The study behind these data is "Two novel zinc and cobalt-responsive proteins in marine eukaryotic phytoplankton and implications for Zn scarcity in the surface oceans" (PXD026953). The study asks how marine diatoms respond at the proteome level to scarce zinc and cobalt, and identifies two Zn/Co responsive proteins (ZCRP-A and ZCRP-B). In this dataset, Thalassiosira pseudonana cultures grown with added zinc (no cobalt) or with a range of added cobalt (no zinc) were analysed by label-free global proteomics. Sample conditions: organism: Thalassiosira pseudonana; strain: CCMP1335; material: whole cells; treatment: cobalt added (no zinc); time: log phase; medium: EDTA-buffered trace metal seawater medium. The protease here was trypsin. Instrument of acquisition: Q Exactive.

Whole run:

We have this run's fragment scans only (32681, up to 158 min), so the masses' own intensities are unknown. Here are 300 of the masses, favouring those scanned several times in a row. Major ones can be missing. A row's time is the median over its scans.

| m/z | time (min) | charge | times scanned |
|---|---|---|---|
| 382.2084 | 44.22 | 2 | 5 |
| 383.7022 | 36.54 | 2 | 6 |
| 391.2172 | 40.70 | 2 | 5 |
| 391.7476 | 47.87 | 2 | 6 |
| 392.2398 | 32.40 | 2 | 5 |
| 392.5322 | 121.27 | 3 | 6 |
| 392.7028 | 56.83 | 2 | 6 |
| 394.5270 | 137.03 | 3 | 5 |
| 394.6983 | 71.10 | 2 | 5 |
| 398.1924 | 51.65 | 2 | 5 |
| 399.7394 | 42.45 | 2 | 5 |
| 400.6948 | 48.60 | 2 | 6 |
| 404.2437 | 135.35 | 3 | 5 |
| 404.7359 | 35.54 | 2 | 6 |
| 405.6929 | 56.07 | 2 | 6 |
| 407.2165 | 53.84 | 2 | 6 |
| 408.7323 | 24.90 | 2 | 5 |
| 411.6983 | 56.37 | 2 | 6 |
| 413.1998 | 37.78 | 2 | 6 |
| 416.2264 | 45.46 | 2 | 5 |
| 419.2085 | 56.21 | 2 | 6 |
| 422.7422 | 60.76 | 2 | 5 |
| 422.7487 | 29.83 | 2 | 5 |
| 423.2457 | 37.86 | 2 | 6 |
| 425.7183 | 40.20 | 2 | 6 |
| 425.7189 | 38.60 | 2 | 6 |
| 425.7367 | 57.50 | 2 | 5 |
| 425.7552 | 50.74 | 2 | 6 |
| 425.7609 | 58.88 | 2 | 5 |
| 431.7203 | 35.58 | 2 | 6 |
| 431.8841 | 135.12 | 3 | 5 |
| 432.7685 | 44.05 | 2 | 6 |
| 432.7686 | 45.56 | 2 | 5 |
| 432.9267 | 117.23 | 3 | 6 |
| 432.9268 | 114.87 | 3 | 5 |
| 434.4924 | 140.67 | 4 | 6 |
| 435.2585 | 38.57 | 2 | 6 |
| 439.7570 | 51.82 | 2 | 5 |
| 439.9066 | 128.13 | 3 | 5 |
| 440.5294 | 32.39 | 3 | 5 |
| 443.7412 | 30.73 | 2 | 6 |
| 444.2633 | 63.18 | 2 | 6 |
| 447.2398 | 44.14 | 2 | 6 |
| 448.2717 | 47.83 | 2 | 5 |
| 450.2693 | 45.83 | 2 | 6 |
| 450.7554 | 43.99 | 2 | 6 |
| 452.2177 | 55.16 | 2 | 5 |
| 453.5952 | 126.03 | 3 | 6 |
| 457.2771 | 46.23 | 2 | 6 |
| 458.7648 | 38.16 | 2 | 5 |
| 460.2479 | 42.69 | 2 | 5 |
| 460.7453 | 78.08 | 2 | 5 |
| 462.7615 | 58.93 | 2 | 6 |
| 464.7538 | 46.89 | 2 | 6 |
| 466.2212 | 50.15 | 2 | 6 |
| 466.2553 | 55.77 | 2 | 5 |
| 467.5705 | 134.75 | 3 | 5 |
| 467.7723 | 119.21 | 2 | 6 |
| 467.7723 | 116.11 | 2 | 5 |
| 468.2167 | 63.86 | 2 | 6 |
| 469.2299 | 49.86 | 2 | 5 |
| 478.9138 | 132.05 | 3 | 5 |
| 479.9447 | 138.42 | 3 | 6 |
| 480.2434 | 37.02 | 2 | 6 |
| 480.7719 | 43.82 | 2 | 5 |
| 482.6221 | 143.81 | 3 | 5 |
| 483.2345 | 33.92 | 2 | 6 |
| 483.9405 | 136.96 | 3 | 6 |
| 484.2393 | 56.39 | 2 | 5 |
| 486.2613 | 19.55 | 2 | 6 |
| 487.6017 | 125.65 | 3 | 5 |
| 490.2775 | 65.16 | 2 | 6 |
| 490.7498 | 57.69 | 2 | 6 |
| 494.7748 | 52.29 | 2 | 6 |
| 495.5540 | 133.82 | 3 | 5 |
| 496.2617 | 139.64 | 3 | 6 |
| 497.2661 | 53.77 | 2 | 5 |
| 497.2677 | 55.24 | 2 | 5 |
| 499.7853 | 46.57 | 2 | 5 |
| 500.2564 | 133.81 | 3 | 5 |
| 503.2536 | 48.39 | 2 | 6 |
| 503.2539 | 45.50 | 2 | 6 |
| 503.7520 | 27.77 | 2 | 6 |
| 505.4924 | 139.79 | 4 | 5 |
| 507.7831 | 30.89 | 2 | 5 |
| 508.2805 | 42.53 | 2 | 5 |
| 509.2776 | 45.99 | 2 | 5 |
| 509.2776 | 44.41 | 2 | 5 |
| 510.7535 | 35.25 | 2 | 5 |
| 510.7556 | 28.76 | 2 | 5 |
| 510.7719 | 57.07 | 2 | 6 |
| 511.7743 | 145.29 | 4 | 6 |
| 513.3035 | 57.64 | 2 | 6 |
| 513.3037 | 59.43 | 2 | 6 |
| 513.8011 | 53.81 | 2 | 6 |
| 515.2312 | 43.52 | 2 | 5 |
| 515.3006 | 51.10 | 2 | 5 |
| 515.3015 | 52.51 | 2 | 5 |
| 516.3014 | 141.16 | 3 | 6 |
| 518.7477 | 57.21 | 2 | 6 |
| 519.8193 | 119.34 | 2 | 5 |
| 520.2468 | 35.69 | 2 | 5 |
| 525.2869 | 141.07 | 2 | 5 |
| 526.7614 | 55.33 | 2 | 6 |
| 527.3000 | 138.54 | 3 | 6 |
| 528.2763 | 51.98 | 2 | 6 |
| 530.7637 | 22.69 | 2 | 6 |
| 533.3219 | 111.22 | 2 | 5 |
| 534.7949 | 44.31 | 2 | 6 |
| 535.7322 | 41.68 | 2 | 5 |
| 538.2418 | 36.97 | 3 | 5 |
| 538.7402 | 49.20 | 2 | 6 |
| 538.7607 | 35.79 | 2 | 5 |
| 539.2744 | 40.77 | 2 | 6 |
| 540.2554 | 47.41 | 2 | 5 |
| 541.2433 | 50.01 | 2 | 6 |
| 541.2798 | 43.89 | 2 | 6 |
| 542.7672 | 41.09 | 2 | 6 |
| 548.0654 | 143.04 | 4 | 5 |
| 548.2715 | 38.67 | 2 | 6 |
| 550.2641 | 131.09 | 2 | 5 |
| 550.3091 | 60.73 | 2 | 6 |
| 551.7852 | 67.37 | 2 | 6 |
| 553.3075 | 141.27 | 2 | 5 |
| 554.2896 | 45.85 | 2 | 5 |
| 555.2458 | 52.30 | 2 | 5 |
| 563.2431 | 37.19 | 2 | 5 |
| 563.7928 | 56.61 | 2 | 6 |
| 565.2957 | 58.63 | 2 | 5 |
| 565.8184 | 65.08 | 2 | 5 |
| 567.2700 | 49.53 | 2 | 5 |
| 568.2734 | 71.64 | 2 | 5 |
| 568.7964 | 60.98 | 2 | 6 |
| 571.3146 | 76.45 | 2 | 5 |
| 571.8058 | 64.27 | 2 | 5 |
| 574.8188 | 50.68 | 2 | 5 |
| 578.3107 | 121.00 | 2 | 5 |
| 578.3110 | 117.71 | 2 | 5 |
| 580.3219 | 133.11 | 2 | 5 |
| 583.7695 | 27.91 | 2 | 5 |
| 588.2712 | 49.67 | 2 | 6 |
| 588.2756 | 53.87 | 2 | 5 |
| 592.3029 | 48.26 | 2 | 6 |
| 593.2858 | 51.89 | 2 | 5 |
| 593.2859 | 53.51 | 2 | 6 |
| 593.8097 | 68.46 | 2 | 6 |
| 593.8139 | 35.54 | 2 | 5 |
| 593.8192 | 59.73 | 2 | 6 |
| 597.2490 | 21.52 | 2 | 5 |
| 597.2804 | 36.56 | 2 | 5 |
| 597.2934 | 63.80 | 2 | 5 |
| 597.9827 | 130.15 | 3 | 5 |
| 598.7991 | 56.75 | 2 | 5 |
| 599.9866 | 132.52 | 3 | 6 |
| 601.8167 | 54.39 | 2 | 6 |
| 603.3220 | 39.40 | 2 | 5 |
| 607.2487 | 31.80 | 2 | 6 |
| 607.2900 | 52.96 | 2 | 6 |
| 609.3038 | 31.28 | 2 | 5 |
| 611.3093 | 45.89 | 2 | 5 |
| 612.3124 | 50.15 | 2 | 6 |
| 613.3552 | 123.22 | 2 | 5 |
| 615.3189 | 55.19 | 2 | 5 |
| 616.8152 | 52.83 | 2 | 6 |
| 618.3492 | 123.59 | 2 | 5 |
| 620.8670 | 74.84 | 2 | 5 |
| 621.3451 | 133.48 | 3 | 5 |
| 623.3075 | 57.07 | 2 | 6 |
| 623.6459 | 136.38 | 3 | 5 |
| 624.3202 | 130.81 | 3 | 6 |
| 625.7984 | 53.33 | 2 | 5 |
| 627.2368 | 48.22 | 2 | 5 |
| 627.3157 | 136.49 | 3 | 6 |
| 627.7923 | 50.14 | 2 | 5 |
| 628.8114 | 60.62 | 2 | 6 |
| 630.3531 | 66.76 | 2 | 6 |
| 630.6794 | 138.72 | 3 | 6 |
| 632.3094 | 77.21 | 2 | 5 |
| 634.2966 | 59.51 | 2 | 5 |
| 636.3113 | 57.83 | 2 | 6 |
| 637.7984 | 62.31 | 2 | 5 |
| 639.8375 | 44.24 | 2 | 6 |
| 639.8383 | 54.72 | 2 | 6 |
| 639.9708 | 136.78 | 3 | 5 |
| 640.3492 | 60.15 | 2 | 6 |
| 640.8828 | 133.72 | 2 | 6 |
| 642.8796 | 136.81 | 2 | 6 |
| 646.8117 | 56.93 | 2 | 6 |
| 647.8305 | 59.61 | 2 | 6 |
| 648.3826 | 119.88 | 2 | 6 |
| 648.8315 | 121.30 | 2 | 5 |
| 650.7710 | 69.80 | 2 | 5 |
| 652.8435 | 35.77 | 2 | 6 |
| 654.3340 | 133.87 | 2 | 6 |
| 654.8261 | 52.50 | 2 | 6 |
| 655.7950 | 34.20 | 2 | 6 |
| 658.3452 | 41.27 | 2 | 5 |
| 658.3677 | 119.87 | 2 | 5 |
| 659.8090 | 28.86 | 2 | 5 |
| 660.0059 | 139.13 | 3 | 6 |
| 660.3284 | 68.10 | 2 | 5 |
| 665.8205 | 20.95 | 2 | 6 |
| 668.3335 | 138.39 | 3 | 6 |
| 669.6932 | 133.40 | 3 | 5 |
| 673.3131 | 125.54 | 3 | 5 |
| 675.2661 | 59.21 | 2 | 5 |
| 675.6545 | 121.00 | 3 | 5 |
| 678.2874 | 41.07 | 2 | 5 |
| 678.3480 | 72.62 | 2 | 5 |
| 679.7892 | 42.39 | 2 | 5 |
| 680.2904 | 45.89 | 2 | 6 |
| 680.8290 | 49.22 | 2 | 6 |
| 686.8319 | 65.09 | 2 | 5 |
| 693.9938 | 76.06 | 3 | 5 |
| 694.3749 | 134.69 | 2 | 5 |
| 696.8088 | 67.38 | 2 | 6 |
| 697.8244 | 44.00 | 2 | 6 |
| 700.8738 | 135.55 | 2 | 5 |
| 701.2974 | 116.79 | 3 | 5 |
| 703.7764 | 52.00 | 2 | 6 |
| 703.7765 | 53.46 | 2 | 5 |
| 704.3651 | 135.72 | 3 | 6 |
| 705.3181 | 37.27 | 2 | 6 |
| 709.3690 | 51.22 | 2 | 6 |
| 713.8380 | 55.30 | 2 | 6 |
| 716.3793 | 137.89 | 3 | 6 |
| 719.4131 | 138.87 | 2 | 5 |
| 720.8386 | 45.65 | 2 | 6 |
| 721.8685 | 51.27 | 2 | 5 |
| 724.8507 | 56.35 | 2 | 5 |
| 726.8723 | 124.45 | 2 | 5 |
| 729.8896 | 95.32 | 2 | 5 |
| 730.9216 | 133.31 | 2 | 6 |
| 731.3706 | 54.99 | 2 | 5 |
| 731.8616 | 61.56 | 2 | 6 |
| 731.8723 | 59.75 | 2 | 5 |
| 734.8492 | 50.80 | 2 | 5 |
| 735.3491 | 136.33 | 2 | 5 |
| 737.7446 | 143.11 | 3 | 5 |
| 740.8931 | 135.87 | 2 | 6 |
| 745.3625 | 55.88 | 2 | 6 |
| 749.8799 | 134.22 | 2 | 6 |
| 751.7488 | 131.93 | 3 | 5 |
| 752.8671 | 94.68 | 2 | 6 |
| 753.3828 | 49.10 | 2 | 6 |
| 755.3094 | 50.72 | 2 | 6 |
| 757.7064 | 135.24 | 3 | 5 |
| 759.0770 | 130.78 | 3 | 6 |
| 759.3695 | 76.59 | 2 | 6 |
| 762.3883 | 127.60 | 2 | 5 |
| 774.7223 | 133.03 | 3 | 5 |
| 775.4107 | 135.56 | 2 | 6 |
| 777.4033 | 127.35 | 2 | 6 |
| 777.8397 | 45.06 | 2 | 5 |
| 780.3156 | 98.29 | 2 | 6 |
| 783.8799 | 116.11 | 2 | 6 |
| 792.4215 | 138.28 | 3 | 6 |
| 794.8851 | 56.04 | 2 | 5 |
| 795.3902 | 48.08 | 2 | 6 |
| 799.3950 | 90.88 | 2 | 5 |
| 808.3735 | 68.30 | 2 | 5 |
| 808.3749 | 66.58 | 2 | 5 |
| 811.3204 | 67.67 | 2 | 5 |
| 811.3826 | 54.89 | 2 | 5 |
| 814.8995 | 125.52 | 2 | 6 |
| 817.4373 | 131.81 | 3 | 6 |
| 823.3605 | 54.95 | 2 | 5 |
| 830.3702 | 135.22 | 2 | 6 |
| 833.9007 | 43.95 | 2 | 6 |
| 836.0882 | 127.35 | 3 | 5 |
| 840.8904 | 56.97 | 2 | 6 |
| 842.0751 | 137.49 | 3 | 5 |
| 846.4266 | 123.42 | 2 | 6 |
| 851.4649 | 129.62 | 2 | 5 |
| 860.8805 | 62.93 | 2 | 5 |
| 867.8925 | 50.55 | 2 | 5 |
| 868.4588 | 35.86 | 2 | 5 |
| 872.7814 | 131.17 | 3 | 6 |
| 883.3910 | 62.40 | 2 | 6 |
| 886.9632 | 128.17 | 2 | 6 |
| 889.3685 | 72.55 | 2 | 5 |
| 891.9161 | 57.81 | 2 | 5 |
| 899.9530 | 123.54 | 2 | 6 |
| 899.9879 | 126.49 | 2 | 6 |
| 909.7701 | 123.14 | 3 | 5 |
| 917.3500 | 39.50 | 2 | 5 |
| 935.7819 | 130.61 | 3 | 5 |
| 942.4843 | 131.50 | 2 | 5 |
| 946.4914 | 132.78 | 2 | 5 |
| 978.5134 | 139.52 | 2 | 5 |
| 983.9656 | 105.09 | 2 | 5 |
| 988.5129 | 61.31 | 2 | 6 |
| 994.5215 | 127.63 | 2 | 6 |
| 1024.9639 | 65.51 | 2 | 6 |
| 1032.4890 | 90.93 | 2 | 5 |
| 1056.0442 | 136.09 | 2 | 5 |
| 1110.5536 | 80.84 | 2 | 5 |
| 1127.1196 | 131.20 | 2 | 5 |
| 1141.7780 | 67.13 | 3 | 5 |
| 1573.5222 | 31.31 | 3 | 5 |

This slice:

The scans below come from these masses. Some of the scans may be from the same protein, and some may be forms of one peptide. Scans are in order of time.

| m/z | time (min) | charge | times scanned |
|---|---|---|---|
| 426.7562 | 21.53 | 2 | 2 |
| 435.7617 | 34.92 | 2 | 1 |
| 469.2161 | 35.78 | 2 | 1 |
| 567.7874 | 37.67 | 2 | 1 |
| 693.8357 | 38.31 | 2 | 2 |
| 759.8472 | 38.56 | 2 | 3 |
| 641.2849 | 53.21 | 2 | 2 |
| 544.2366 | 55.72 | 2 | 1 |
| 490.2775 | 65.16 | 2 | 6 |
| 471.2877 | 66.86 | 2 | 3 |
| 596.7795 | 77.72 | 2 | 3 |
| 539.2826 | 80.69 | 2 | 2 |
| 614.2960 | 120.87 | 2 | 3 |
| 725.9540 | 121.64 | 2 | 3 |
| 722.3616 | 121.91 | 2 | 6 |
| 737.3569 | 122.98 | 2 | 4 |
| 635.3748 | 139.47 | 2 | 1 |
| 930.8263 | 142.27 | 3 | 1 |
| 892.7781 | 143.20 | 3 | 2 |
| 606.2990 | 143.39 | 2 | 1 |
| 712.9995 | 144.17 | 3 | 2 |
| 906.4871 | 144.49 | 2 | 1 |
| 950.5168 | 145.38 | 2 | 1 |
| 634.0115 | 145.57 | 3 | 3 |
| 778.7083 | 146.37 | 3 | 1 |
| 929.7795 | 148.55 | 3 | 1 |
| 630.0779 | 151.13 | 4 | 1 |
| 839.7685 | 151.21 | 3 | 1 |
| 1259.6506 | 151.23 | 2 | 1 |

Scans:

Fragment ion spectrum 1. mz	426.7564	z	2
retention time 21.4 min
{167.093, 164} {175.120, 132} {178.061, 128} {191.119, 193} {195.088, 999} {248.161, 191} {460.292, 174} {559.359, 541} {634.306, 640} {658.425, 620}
Call: GHVVLATR (0.99)
From: AAA+ ATPase domain-containing protein (THAPSDRAFT_270323, B8C163, Thalassiosira pseudonana)
Annotated peaks:
167.09 → a2
175.12 → y1
195.09 → b2
460.29 → y4
559.36 → y5
658.43 → y6

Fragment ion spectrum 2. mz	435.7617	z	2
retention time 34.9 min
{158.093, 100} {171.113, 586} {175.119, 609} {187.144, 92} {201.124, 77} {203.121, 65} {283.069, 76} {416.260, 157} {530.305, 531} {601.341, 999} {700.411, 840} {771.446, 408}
Call: VAVANAGLR (0.99)
From: ATP-grasp domain-containing protein (THAPSDRAFT_21954, B8BYX2, Thalassiosira pseudonana)
Annotated peaks:
158.09 → y1-NH3
171.11 → b2
175.12 → y1
416.26 → y4
530.31 → y5
601.34 → y6
700.41 → y7
771.45 → y8

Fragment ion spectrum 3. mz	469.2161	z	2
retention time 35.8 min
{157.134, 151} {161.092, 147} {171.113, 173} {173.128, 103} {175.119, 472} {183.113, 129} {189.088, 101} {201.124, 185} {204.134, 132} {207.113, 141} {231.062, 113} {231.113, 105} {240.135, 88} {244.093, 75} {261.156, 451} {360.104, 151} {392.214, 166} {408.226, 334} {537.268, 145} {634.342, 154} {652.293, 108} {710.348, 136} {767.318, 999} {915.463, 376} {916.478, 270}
Call: AVDDEFGGK (0.99)
From: Hyaluronan/mRNA-binding protein domain-containing protein (THAPSDRAFT_20570, B8BSQ6, Thalassiosira pseudonana)
Annotated peaks:
171.11 → b2
204.13 → y2
231.06 → DD internal
261.16 → y3
360.10 → DDE internal
408.23 → y4
537.27 → y5
652.29 → y6
767.32 → y7

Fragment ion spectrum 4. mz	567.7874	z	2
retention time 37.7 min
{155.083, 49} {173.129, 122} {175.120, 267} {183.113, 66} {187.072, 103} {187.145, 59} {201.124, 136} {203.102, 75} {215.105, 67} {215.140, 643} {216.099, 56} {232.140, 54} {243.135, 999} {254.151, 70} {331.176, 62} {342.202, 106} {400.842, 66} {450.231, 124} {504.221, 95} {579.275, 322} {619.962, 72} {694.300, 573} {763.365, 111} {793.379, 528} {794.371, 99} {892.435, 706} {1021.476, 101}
Call: IEVVDESTSR (0.99)
From: Uncharacterized protein (THAPSDRAFT_2660, B8BV03, Thalassiosira pseudonana)
Annotated peaks:
175.12 → y1
215.11 → VD internal
215.14 → a2
243.14 → b2
342.20 → b3
450.23 → y4
579.28 → y5
694.30 → y6
793.38 → y7
892.44 → y8
1021.48 → y9

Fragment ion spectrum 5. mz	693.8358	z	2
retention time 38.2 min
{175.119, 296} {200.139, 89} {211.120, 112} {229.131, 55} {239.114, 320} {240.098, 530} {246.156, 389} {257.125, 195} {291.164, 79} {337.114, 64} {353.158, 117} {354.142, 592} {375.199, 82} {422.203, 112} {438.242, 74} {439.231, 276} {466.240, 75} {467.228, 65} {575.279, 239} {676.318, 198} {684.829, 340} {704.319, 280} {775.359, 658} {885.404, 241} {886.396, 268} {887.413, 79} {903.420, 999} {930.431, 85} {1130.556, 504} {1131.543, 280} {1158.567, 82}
Call: QQNIQAEAEEAR (0.99)
From: AAA+ ATPase domain-containing protein (THAPSDRAFT_21258, B8BU90, Thalassiosira pseudonana)
Annotated peaks:
175.12 → y1
229.13 → a2
239.11 → b2-H2O
240.10 → b2-NH3
246.16 → y2
257.13 → b2
353.16 → b3-H2O
354.14 → b3-NH3
375.20 → y3
466.24 → b4-H2O
467.23 → b4-NH3
575.28 → y5
684.83 → precursor-H2O(2+)
704.32 → y6
775.36 → y7
885.40 → y8-H2O
886.40 → y8-NH3
903.42 → y8

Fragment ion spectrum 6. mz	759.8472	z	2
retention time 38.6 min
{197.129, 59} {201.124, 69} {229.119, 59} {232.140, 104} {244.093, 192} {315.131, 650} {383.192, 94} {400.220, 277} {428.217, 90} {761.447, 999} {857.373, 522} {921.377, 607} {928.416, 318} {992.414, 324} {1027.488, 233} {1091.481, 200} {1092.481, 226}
Call: AGADIVAPSDM[Oxidation]QDGR (0.90)
From: Delta-aminolevulinic acid dehydratase (THAPSDRAFT_270280, B8C2D0, Thalassiosira pseudonana)
Annotated peaks:
232.14 → y2
244.09 → GAD internal
315.13 → b4
400.22 → a5
428.22 → b5
857.37 → y8-CH4SO
921.38 → y8
928.42 → y9-CH4SO
992.41 → y9
1027.49 → y10-CH4SO
1091.48 → y10
1092.48 → y10 isotope

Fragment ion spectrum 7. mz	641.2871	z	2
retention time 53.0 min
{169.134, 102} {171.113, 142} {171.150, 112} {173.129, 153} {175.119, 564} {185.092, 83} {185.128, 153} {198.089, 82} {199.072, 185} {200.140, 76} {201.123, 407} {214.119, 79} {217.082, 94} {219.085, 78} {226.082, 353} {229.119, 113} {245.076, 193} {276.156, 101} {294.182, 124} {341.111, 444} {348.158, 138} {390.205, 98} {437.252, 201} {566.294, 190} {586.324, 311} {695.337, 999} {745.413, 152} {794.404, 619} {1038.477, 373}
Call: ENDEVEEYVR (0.99)
From: ABC transporter (THAPSDRAFT_268766, B8C0B8, Thalassiosira pseudonana)
Annotated peaks:
175.12 → y1
201.12 → EV-CO internal
217.08 → DE-CO internal
226.08 → b2-H2O
229.12 → EV internal
245.08 → DE internal
341.11 → b3-H2O
437.25 → y3
566.29 → y4
695.34 → y5
794.40 → y6
1038.48 → y8

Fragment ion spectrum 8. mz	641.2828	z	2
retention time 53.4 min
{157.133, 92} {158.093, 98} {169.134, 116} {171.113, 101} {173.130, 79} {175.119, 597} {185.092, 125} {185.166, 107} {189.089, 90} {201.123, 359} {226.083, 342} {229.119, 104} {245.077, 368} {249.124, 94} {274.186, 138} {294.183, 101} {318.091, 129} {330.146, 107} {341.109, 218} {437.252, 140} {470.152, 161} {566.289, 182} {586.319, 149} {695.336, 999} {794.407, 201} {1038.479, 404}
The same precursor as scan 7 and at about the same time. Shared peaks include scan 7's y1, y3, y4, y5, y6 and y8.
Call: ENDEVEEYVR (0.99)
From: ABC transporter (THAPSDRAFT_268766, B8C0B8, Thalassiosira pseudonana)
Annotated peaks:
158.09 → y1-NH3
175.12 → y1
201.12 → EV-CO internal
226.08 → b2-H2O
229.12 → EV internal
245.08 → DE internal
274.19 → y2
341.11 → b3-H2O
437.25 → y3
470.15 → b4-H2O
566.29 → y4
695.34 → y5
794.41 → y6
1038.48 → y8

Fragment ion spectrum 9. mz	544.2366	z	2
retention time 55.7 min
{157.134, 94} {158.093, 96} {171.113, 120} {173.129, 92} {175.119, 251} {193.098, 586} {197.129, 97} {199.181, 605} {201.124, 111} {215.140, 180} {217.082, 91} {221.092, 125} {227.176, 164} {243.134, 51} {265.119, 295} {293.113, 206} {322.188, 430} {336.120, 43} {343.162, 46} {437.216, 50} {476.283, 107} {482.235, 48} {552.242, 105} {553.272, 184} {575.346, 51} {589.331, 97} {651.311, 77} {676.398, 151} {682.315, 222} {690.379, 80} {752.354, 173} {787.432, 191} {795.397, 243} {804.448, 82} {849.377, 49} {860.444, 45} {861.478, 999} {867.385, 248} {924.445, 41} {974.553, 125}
Call: GYDTVDDFR (0.99)
From: Dihydroorotate dehydrogenase (fumarate) (THAPSDRAFT_262575, B8C398, Thalassiosira pseudonana)
Annotated peaks:
158.09 → y1-NH3
175.12 → y1
193.10 → a2
221.09 → b2
322.19 → y2
336.12 → b3
437.22 → y3
552.24 → y4
651.31 → y5
752.35 → y6
849.38 → y7-H2O
867.39 → y7

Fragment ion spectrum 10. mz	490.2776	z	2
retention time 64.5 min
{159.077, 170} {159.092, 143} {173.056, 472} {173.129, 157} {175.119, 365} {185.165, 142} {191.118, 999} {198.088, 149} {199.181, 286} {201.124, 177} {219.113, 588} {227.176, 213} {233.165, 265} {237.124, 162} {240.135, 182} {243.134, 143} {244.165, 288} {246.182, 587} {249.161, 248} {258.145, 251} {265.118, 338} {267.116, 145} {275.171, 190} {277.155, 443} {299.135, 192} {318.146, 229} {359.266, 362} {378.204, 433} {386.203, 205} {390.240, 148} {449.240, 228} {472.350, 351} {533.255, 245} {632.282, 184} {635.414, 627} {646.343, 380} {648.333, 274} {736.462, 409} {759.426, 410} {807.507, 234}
Call: GDATYLIVK (0.99)
From: plastoquinol--plastocyanin reductase (THAPSDRAFT_270229, B8BVG6, Thalassiosira pseudonana)
Annotated peaks:
173.06 → b2
246.18 → y2
359.27 → y3
378.20 → TYL internal
390.24 → YLI internal
449.24 → ATYL internal
472.35 → y4
635.41 → y5
736.46 → y6
807.51 → y7

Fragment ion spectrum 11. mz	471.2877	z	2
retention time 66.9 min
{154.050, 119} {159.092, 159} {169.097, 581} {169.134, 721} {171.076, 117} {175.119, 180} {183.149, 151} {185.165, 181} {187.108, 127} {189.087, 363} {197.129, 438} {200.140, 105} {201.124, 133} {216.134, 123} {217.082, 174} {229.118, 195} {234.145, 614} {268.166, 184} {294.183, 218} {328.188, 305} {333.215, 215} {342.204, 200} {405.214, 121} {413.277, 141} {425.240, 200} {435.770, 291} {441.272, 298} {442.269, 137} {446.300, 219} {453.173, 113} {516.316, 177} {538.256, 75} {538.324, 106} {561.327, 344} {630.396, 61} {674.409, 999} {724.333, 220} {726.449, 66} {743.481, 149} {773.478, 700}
Call: APVIDLVSK (0.99)
From: RL17A, ribosomal protein 27A 60S large ribosomal subunit (RL27A, B8BVY6, Thalassiosira pseudonana)
Annotated peaks:
169.10 → b2
169.13 → PV-CO internal
187.11 → VS internal
197.13 → PV internal
201.12 → ID-CO internal
216.13 → y2-H2O
229.12 → ID internal
234.15 → y2
268.17 → b3
328.19 → VID internal
333.22 → y3
342.20 → IDL internal
425.24 → PVID internal
435.77 → y8(2+)
441.27 → VIDL internal
446.30 → y4
538.32 → PVIDL internal
561.33 → y5
674.41 → y6
773.48 → y7

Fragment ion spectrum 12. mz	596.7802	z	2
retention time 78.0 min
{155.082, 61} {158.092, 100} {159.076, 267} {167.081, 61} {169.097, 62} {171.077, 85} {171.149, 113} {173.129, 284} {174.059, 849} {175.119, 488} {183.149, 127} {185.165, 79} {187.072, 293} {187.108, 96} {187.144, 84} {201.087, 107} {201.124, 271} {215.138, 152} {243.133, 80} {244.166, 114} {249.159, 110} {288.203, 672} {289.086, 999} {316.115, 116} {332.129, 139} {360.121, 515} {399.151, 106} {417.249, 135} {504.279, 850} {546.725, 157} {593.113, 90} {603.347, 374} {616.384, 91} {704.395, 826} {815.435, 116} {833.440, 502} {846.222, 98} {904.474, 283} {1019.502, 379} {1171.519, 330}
Call: [Acetyl]-MDAETVSELR (0.99)
From: RS15B, ribosomal protein 15B 40S small ribosomal subunit (RS15B, B8BXM5, Thalassiosira pseudonana)
Annotated peaks:
158.09 → y1-NH3
159.08 → DA-CO internal
169.10 → VS-H2O internal
173.13 → TV-CO internal
174.06 → b1
175.12 → y1
187.07 → DA internal
187.11 → VS internal
201.09 → AE internal
201.12 → TV internal
215.14 → EL-CO internal
243.13 → EL internal
288.20 → y2
289.09 → b2
316.12 → DAE internal
332.13 → a3
360.12 → b3
417.25 → y3
504.28 → y4
603.35 → y5
704.40 → y6
815.44 → y7-H2O
833.44 → y7
904.47 → y8
1019.50 → y9

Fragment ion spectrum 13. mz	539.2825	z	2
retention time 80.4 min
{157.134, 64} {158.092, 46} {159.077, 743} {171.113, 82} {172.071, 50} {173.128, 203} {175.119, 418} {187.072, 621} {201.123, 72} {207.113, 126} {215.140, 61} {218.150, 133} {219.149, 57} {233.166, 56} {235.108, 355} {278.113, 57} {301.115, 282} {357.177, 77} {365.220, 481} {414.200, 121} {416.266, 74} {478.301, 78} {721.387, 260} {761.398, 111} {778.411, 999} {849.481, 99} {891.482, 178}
Call: DALGNEIFAK (0.98)
From: plastoquinol--plastocyanin reductase (THAPSDRAFT_270229, B8BVG6, Thalassiosira pseudonana)
Annotated peaks:
159.08 → a2
171.11 → LG internal
172.07 → GN internal
187.07 → b2
201.12 → y2-NH3
218.15 → y2
301.12 → GNE internal
357.18 → b4
365.22 → y3
414.20 → LGNE internal
478.30 → y4
721.39 → y6
778.41 → y7

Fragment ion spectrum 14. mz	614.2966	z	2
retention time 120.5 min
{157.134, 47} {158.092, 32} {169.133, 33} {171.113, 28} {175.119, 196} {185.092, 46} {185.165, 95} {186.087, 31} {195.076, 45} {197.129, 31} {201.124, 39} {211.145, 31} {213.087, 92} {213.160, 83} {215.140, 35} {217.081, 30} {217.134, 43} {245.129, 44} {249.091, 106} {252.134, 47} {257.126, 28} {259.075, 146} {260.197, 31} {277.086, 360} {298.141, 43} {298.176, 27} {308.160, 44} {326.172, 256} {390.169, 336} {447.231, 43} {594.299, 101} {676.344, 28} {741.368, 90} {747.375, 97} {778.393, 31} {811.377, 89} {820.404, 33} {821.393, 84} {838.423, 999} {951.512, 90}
Call: M[Oxidation]ELPFFSNAR (0.99)
From: AAA+ ATPase domain-containing protein (THAPSDRAFT_270323, B8C163, Thalassiosira pseudonana)
Annotated peaks:
158.09 → y1-NH3
175.12 → y1
186.09 → NA internal
211.15 → LP internal
213.09 → b2-CH4SO
217.13 → PF-CO internal
245.13 → PF internal
249.09 → a2
259.08 → b2-H2O
277.09 → b2
326.17 → b3-CH4SO
390.17 → b3
447.23 → y4
594.30 → y5
741.37 → y6
820.40 → y7-H2O
821.39 → y7-NH3
838.42 → y7
951.51 → y8

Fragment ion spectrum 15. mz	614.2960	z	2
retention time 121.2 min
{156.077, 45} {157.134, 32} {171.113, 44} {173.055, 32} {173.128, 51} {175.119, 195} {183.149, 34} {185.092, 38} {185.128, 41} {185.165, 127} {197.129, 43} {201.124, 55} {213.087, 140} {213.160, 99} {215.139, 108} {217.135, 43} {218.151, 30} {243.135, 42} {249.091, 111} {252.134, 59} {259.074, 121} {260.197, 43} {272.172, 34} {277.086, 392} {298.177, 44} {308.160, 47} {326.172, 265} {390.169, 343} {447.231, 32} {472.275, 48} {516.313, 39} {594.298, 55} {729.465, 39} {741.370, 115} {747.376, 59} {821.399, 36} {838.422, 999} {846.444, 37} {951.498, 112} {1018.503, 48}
Same precursor as scan 14. Recurring here: that scan's b2, b3, y1, y4, y5, y6, y7 and y8.
Call: M[Oxidation]ELPFFSNAR (0.99)
From: AAA+ ATPase domain-containing protein (THAPSDRAFT_270323, B8C163, Thalassiosira pseudonana)
Annotated peaks:
175.12 → y1
213.09 → b2-CH4SO
215.14 → EL-CO internal
243.14 → EL internal
249.09 → a2
259.07 → b2-H2O
277.09 → b2
326.17 → b3-CH4SO
390.17 → b3
447.23 → y4
594.30 → y5
741.37 → y6
821.40 → y7-NH3
838.42 → y7
951.50 → y8

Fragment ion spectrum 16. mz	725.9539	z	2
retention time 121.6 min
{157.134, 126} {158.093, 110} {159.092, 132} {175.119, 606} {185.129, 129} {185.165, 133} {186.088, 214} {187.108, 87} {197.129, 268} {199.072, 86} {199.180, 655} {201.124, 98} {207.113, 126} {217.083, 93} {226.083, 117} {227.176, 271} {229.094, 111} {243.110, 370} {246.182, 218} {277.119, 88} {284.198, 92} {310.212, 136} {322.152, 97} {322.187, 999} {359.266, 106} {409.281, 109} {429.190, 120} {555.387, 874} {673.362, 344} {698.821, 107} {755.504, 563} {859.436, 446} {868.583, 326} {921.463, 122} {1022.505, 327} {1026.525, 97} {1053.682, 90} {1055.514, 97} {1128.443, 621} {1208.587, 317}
Call: LLGNGQITVPVIVK (0.99)
From: RL17A, ribosomal protein 27A 60S large ribosomal subunit (RL27A, B8BVY6, Thalassiosira pseudonana)
Annotated peaks:
199.18 → a2
227.18 → b2
229.09 → GNG internal
246.18 → y2
284.20 → b3
310.21 → PVI internal
359.27 → y3
409.28 → VPVI internal
555.39 → y5
755.50 → y7
868.58 → y8

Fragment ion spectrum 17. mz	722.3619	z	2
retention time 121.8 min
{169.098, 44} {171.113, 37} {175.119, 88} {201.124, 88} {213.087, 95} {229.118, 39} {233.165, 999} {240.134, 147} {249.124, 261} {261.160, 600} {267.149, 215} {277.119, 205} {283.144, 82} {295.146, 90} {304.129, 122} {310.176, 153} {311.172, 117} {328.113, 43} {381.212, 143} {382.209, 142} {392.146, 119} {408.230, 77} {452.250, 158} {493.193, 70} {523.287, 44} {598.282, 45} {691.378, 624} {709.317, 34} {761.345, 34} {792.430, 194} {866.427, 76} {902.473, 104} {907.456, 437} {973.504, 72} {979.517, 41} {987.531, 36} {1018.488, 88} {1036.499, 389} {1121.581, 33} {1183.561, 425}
Call: LFFEDTPAAAAYK (0.99)
From: ferredoxin--NADP(+) reductase (THAPSDRAFT_25892, B8CGL9, Thalassiosira pseudonana)
Annotated peaks:
169.10 → PA internal
233.17 → a2
240.13 → PAA internal
249.12 → FE-CO internal
261.16 → b2
267.15 → FF-CO internal
277.12 → FE internal
295.15 → FF internal
310.18 → y2
311.17 → PAAA internal
381.21 → y3
382.21 → PAAAA internal
392.15 → FED internal
408.23 → b3
452.25 → y4
493.19 → FEDT internal
523.29 → y5
691.38 → y7
792.43 → y8
907.46 → y9
1018.49 → y10-H2O
1036.50 → y10
1183.56 → y11

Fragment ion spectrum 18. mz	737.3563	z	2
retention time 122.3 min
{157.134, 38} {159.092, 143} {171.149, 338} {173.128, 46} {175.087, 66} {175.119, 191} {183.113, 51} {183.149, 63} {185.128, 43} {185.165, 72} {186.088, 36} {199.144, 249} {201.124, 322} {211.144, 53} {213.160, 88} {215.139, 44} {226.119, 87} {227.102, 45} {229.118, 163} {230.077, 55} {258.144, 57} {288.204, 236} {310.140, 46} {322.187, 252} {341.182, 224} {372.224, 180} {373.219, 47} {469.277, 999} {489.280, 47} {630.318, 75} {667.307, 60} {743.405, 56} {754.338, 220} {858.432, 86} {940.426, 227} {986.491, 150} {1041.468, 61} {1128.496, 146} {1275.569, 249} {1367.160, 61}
Call: VVFSTWSETDFR (0.99)
From: plastoquinol--plastocyanin reductase (THAPSDRAFT_270229, B8BVG6, Thalassiosira pseudonana)
Annotated peaks:
159.09 → immonium W
171.15 → a2
175.12 → y1
199.14 → b2
322.19 → y2
667.31 → y5
754.34 → y6
940.43 → y7
1041.47 → y8
1128.50 → y9
1275.57 → y10

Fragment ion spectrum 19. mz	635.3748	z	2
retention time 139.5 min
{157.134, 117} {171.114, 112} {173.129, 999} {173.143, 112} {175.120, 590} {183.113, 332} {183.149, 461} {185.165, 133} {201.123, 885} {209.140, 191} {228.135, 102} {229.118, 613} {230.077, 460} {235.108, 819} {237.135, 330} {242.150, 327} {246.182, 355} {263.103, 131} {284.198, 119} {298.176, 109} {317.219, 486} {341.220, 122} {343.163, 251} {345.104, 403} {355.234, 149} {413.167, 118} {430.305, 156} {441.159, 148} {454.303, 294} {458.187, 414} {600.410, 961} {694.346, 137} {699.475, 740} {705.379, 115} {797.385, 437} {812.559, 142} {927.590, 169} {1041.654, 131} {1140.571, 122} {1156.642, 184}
Call: LDNDLVGLLAVK (0.99)
From: AAA+ ATPase domain-containing protein (THAPSDRAFT_270323, B8C163, Thalassiosira pseudonana)
Annotated peaks:
171.11 → GL internal
201.12 → a2
229.12 → b2
230.08 → DN internal
246.18 → y2
284.20 → GLL internal
317.22 → y3
343.16 → b3
345.10 → DND internal
355.23 → GLLA internal
430.31 → y4
441.16 → b4-NH3
458.19 → b4
600.41 → y6
699.48 → y7
812.56 → y8
927.59 → y9
1156.64 → y11

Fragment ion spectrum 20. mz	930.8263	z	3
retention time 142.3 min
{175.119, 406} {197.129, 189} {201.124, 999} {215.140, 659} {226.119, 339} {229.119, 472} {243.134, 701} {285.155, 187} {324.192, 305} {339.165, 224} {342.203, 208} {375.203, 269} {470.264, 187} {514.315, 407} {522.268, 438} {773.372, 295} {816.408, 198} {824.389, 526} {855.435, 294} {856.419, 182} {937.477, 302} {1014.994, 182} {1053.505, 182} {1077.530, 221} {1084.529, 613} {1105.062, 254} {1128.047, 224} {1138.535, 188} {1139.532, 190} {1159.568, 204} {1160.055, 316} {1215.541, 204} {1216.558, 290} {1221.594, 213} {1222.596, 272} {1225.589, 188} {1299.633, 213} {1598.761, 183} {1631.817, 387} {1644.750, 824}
Call: EVGALLGNIIVNPSNPNPQFSDPNKR (0.60)
From: Carbamoyl-phosphate synthase (glutamine-hydrolyzing) (THAPSDRAFT_24248, B8C8T5, Thalassiosira pseudonana), if the peptide is right
Annotated peaks:
175.12 → y1
201.12 → a2
229.12 → b2
285.16 → LGN internal
339.17 → b4-H2O
470.26 → b5
514.32 → y4
856.42 → y15(2+)
1299.63 → y11
Probable second peptide in the scan: ELVATGNGGAFKPGFQMGGDFSVPSYR [z=3] - b2 243.13, b3 342.20, y4 522.27, y7 855.44, y15 1644.75

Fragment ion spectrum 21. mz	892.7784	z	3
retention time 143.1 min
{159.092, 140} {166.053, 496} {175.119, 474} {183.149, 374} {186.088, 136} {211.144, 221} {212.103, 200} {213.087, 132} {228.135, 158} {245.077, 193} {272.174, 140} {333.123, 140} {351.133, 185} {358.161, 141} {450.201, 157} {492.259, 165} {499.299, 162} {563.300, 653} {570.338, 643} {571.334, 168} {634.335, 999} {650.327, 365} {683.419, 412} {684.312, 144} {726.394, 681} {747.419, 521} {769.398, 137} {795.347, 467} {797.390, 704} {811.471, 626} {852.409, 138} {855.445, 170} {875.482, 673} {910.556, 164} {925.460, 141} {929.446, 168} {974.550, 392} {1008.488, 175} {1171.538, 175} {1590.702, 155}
Call: IGNHIDFPNYSSDELVQIAAVM[Oxidation]AR (0.99)
From: AAA+ ATPase domain-containing protein (THAPSDRAFT_270323, B8C163, Thalassiosira pseudonana)
Annotated peaks:
175.12 → y1
212.10 → PN internal
228.14 → VQ internal
245.08 → DE internal
358.16 → DEL internal
492.26 → y4
499.30 → y5-CH4SO
563.30 → y5
570.34 → y6-CH4SO
634.34 → y6
650.33 → b6
683.42 → y7-CH4SO
747.42 → y7
769.40 → a7
795.35 → b14(2+)
797.39 → b7
875.48 → y8
974.55 → y9
1008.49 → b9
1171.54 → b10

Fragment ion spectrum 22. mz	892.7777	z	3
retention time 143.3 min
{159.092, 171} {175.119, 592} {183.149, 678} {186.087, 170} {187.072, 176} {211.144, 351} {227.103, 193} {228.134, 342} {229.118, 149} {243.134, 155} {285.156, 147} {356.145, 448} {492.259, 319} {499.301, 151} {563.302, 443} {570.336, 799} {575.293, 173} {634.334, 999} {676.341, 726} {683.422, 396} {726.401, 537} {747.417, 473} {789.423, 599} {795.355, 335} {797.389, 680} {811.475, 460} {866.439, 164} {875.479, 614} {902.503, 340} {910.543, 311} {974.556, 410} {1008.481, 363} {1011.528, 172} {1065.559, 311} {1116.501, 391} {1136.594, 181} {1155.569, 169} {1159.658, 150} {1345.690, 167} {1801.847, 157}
The same precursor as scan 21 and at about the same time. Shared peaks include that scan's b14(2+), y1, y4, y5, y6, y7, y8 and y9.
Call: IGNHIDFPNYSSDELVQIAAVM[Oxidation]AR (0.90)
From: AAA+ ATPase domain-containing protein (THAPSDRAFT_270323, B8C163, Thalassiosira pseudonana)
Annotated peaks:
175.12 → y1
285.16 → b3
492.26 → y4
499.30 → y5-CH4SO
563.30 → y5
570.34 → y6-CH4SO
634.33 → y6
683.42 → y7-CH4SO
747.42 → y7
795.36 → b14(2+)
797.39 → b7
811.48 → y8-CH4SO
875.48 → y8
910.54 → y9-CH4SO
974.56 → y9
1008.48 → b9
1801.85 → b16

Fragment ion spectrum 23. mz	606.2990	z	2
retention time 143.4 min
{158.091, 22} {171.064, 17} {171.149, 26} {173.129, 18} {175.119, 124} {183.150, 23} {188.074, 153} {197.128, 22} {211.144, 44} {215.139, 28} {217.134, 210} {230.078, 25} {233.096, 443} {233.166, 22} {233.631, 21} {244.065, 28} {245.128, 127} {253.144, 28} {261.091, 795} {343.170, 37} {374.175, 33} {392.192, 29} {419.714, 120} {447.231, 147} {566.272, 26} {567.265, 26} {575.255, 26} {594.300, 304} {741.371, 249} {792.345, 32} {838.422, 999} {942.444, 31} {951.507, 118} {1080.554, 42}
Against scan 15, the neutral mass is about 15.99 Da lighter. Recurring here: scan 15's y1, y4, y5, y6, y7 and y8. Moved by the same mass: scan 15's b2 to 261.09, b3 to 374.18.
Call: MELPFFSNAR (0.99)
From: AAA+ ATPase domain-containing protein (THAPSDRAFT_270323, B8C163, Thalassiosira pseudonana)
Annotated peaks:
158.09 → y1-NH3
175.12 → y1
183.15 → LP-CO internal
211.14 → LP internal
217.13 → PF-CO internal
233.10 → a2
245.13 → PF internal
261.09 → b2
343.17 → y3-NH3
374.18 → b3
419.71 → y7(2+)
447.23 → y4
594.30 → y5
741.37 → y6
838.42 → y7
951.51 → y8
1080.55 → y9

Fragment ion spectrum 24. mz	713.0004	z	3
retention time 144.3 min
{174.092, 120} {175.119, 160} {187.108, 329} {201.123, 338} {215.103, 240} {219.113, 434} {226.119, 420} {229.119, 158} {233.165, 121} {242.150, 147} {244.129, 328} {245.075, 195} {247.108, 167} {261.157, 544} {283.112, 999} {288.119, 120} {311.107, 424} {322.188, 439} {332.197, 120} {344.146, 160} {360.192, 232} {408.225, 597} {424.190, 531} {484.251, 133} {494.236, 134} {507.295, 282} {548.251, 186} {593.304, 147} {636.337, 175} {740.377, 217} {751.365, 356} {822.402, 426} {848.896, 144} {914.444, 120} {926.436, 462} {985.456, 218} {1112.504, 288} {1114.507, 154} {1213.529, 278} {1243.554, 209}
Call: M[Oxidation]YIQDKVEEYADEVFNK (0.99)
From: ferredoxin--NADP(+) reductase (THAPSDRAFT_25892, B8CGL9, Thalassiosira pseudonana)
Annotated peaks:
201.12 → VE-CO internal
229.12 → VE internal
242.15 → IQ internal
244.13 → y2-NH3
245.08 → DE internal
247.11 → b2-CH4SO
261.16 → y2
283.11 → a2
311.11 → b2
344.15 → DEV internal
360.19 → b3-CH4SO
408.23 → y3
424.19 → b3
507.30 → y4
636.34 → y5
751.37 → y6
822.40 → y7
848.90 → y14-NH3(2+)
985.46 → y8
1114.51 → y9
1243.55 → y10

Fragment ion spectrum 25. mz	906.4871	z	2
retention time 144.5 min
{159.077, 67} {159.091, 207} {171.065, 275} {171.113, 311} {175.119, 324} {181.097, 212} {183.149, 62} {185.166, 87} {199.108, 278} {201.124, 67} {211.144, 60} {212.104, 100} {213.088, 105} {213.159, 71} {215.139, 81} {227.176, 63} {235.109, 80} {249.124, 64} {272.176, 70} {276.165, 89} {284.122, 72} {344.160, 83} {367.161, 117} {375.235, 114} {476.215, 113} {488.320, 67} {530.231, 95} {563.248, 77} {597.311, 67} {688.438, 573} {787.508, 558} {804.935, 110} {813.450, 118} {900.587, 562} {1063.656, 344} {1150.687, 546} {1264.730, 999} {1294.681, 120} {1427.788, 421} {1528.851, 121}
Call: ADPTYNSYLVSLLVTR (0.90)
From: Small ribosomal subunit protein uS7c (rps7, A0T0Z9, Thalassiosira pseudonana)
Annotated peaks:
159.08 → a2
171.11 → PT-CO internal
175.12 → y1
181.10 → PT-H2O internal
185.17 → LV-CO internal
199.11 → PT internal
201.12 → SL internal
213.09 → DP internal
213.16 → LV internal
227.18 → LL internal
276.17 → y2
284.12 → b3
367.16 → b4-H2O
375.24 → y3
476.22 → PTYN internal
488.32 → y4
530.23 → b5-H2O
563.25 → PTYNS internal
688.44 → y6
787.51 → y7
804.94 → y14-NH3(2+)
813.45 → y14(2+)
900.59 → y8
1063.66 → y9
1150.69 → y10
1264.73 → y11
1427.79 → y12
1528.85 → y13

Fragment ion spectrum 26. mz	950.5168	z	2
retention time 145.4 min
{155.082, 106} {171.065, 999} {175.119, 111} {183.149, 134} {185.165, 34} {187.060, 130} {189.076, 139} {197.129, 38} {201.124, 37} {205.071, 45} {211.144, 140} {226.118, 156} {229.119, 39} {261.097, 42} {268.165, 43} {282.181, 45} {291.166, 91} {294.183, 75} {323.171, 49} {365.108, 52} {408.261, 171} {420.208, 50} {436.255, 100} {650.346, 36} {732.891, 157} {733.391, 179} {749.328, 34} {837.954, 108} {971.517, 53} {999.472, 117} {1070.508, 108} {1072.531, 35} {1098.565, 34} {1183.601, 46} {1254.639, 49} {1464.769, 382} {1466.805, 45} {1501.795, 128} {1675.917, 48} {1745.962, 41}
Call: GPAPLPLALAHLDVDESGK (0.99)
From: plastoquinol--plastocyanin reductase (THAPSDRAFT_270229, B8BVG6, Thalassiosira pseudonana)
Annotated peaks:
155.08 → b2
226.12 → b3
282.18 → APL internal
291.17 → y3
323.17 → b4
408.26 → a5
420.21 → y4
436.26 → b5
732.89 → y14(2+)
733.39 → y14(2+) isotope
749.33 → y7
837.95 → y16(2+)
999.47 → y9
1070.51 → y10
1183.60 → y11
1254.64 → y12
1464.77 → y14
1745.96 → y17

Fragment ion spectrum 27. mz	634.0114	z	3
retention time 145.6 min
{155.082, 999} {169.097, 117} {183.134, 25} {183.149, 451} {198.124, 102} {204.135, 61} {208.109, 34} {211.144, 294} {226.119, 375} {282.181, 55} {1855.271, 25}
Call: GPAPLPLALAHLDVDESGK (0.60)
From: plastoquinol--plastocyanin reductase (THAPSDRAFT_270229, B8BVG6, Thalassiosira pseudonana), if the peptide is right
Annotated peaks:
155.08 → b2
169.10 → PA internal
183.15 → PL-CO internal
198.12 → a3
204.14 → y2
208.11 → b3-H2O
211.14 → PL internal
226.12 → b3
282.18 → APL internal

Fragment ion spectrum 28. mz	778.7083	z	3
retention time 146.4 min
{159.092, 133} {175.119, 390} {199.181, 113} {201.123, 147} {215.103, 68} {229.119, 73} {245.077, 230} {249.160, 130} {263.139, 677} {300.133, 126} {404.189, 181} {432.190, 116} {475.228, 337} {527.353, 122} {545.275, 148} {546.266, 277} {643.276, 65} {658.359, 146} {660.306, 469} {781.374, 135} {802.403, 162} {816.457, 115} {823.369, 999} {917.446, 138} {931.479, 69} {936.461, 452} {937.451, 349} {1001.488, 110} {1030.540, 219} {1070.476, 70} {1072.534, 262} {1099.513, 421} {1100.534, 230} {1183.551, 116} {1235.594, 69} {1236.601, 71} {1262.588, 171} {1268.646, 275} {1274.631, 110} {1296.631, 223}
Call: AM[Oxidation]GGVLLVDEAYYLYNAANDR (0.99)
From: AAA+ ATPase domain-containing protein (THAPSDRAFT_270323, B8C163, Thalassiosira pseudonana)
Annotated peaks:
175.12 → y1
215.10 → VD internal
245.08 → DE internal
404.19 → y3
432.19 → b5
475.23 → y4
545.28 → b6
546.27 → y5
643.28 → y6-NH3
658.36 → b7
660.31 → y6
823.37 → y7
936.46 → y8
1001.49 → b10
1072.53 → b11
1099.51 → y9
1235.59 → b12
1236.60 → b12 isotope
1262.59 → y10

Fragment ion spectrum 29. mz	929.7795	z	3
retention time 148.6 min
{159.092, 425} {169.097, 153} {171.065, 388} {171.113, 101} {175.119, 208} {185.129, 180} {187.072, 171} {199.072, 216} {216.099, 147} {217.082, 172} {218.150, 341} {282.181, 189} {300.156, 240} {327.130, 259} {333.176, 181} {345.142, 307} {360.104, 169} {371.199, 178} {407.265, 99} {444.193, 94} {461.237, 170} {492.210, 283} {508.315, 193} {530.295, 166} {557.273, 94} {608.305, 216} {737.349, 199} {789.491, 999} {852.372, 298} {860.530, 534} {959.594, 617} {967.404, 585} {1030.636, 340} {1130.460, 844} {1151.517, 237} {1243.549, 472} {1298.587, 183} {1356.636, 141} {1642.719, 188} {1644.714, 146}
Call: GEAWLFLGVANSDALLYDDEFQDAK (0.99)
From: ferredoxin--NADP(+) reductase (THAPSDRAFT_25892, B8CGL9, Thalassiosira pseudonana)
Annotated peaks:
159.09 → immonium W
187.07 → b2
218.15 → y2
300.16 → DAL internal
333.18 → y3
360.10 → DDE internal
444.19 → b4
461.24 → y4
557.27 → b5
608.31 → y5
737.35 → y6
852.37 → y7
967.40 → y8
1130.46 → y9
1243.55 → y10
1356.64 → y11

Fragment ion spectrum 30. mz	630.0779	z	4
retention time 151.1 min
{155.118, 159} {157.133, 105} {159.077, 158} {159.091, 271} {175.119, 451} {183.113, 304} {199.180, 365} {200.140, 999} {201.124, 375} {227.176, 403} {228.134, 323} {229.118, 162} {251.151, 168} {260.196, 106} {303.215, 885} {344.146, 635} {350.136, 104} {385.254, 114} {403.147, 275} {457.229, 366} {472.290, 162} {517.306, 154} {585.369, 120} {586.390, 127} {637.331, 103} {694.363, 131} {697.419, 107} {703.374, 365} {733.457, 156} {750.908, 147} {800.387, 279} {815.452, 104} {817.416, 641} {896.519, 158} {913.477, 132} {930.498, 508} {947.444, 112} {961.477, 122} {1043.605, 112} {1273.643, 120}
Call: NISAEDFQILLDDILNADVDKR (0.90)
From: AAA+ ATPase domain-containing protein (THAPSDRAFT_270323, B8C163, Thalassiosira pseudonana)
Annotated peaks:
159.08 → SA internal
175.12 → y1
183.11 → IS-H2O internal
199.18 → IL-CO internal
200.14 → a2
201.12 → IS internal
227.18 → IL internal
228.13 → b2
229.12 → LD internal
303.22 → y2
344.15 → LDD internal
403.15 → SAED internal
457.23 → LLDD internal
517.31 → y4
637.33 → y11(2+)
703.37 → y6
800.39 → y7-NH3
817.42 → y7
913.48 → y8-NH3
930.50 → y8
1273.64 → y11

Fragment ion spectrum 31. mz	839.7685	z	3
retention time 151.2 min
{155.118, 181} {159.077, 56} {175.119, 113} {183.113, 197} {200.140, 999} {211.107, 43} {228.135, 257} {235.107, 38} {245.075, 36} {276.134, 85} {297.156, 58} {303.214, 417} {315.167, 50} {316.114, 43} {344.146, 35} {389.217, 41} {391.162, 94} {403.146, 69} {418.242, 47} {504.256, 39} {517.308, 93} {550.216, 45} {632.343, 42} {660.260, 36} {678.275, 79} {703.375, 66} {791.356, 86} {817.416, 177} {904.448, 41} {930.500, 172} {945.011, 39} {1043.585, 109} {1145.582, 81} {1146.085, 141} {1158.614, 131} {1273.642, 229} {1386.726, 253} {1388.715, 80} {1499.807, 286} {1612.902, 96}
The same neutral mass as scan 30, in a different charge state and at about the same time. Recurring here: that scan's b2, y1, y2, y4, y6, y7, y8 and y11.
Call: NISAEDFQILLDDILNADVDKR (0.99)
From: AAA+ ATPase domain-containing protein (THAPSDRAFT_270323, B8C163, Thalassiosira pseudonana)
Annotated peaks:
159.08 → SA internal
175.12 → y1
200.14 → a2
211.11 → b2-NH3
228.14 → b2
245.08 → ED internal
276.13 → FQ internal
297.16 → b3-H2O
303.21 → y2
315.17 → b3
316.11 → AED internal
344.15 → LDD internal
389.22 → FQI internal
391.16 → DFQ internal
403.15 → SAED internal
418.24 → y3
517.31 → y4
632.34 → y5
703.38 → y6
817.42 → y7
930.50 → y8
1043.59 → y9
1145.58 → y20(2+)
1146.09 → y20(2+) isotope
1158.61 → y10
1273.64 → y11
1386.73 → y12
1499.81 → y13
1612.90 → y14

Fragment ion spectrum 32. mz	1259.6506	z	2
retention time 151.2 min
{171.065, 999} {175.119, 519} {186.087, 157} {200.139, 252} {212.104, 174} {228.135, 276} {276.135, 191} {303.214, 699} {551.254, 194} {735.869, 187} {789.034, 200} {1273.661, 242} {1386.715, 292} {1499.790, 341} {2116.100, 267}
Call: NISAEDFQILLDDILNADVDKR via the M+1 peak (0.90)
From: AAA+ ATPase domain-containing protein (THAPSDRAFT_270323, B8C163, Thalassiosira pseudonana)
Annotated peaks:
175.12 → y1
186.09 → NA internal
200.14 → a2
228.14 → b2
276.14 → FQ internal
303.21 → y2
1273.66 → y11
1386.72 → y12
1499.79 → y13

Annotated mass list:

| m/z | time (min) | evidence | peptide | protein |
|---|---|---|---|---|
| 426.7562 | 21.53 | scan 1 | GHVVLATR | AAA+ ATPase domain-containing protein (B8C163) |
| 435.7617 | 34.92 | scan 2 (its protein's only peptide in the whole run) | VAVANAGLR | ATP-grasp domain-containing protein (B8BYX2) (rests on one peptide) |
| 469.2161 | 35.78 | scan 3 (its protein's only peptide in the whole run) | AVDDEFGGK | Hyaluronan/mRNA-binding protein domain-containing protein (B8BSQ6) (rests on one peptide) |
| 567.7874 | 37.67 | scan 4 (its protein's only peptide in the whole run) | IEVVDESTSR | Uncharacterized protein (B8BV03) (rests on one peptide) |
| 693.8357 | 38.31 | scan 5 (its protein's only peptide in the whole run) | QQNIQAEAEEAR | AAA+ ATPase domain-containing protein (B8BU90) (rests on one peptide) |
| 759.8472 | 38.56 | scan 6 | AGADIVAPSDM[Oxidation]QDGR | Delta-aminolevulinic acid dehydratase (B8C2D0) |
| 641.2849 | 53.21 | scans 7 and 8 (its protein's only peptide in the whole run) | ENDEVEEYVR | ABC transporter (B8C0B8) (rests on one peptide) |
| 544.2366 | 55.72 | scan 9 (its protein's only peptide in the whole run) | GYDTVDDFR | Dihydroorotate dehydrogenase (fumarate) (B8C398) (rests on one peptide) |
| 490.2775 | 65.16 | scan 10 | GDATYLIVK | plastoquinol--plastocyanin reductase (B8BVG6) |
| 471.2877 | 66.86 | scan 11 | APVIDLVSK | RL27A |
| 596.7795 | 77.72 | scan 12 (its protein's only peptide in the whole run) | [Acetyl]-MDAETVSELR | RS15B (rests on one peptide) |
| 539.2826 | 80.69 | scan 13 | DALGNEIFAK | plastoquinol--plastocyanin reductase (B8BVG6) |
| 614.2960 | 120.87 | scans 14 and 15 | M[Oxidation]ELPFFSNAR | AAA+ ATPase domain-containing protein (B8C163) |
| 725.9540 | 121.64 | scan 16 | LLGNGQITVPVIVK | RL27A |
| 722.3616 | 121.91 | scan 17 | LFFEDTPAAAAYK | ferredoxin--NADP(+) reductase (B8CGL9) |
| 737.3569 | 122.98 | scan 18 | VVFSTWSETDFR | plastoquinol--plastocyanin reductase (B8BVG6) |
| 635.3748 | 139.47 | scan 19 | LDNDLVGLLAVK | AAA+ ATPase domain-containing protein (B8C163) |
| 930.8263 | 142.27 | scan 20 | EVGALLGNIIVNPSNPNPQFSDPNKR (uncertain) | Carbamoyl-phosphate synthase (glutamine-hydrolyzing) (B8C8T5), if the peptide is right |
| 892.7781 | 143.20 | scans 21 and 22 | IGNHIDFPNYSSDELVQIAAVM[Oxidation]AR | AAA+ ATPase domain-containing protein (B8C163) |
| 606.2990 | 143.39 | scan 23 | MELPFFSNAR | AAA+ ATPase domain-containing protein (B8C163) |
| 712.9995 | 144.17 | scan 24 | M[Oxidation]YIQDKVEEYADEVFNK | ferredoxin--NADP(+) reductase (B8CGL9) |
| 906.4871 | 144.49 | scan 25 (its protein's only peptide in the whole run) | ADPTYNSYLVSLLVTR | rps7 (rests on one peptide) |
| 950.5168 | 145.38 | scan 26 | GPAPLPLALAHLDVDESGK | plastoquinol--plastocyanin reductase (B8BVG6) |
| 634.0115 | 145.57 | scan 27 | GPAPLPLALAHLDVDESGK (uncertain) | plastoquinol--plastocyanin reductase (B8BVG6), if the peptide is right |
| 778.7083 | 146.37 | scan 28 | AM[Oxidation]GGVLLVDEAYYLYNAANDR | AAA+ ATPase domain-containing protein (B8C163) |
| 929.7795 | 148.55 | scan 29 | GEAWLFLGVANSDALLYDDEFQDAK | ferredoxin--NADP(+) reductase (B8CGL9) |
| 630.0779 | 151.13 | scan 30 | NISAEDFQILLDDILNADVDKR | AAA+ ATPase domain-containing protein (B8C163) |
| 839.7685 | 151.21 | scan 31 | NISAEDFQILLDDILNADVDKR | AAA+ ATPase domain-containing protein (B8C163) |
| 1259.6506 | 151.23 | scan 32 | NISAEDFQILLDDILNADVDKR via the M+1 peak | AAA+ ATPase domain-containing protein (B8C163) |

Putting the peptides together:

- Scans 1, 14, 15, 19, 21, 22, 23, 28, 30, 31 and 32: 6 peptides of AAA+ ATPase domain-containing protein (THAPSDRAFT_270323, B8C163, Thalassiosira pseudonana). These scans cover residues 129-140, 200-207, 229-249, 295-318, 340-349 and 387-408 of its 411 residues.
- Scans 10, 13, 18 and 26: 4 peptides of plastoquinol--plastocyanin reductase (THAPSDRAFT_270229, B8BVG6, Thalassiosira pseudonana). These scans cover residues 90-99, 118-126 and 174-204 of its 212 residues. Scan 27 may belong here too.
- Scans 11 and 16: 2 peptides of RL17A, ribosomal protein 27A 60S large ribosomal subunit (RL27A, B8BVY6, Thalassiosira pseudonana). These scans cover residues 98-106 and 111-124 of its 147 residues.
- Scans 17, 24 and 29: 3 peptides of ferredoxin--NADP(+) reductase (THAPSDRAFT_25892, B8CGL9, Thalassiosira pseudonana). These scans cover residues 209-246 and 271-287 of its 339 residues.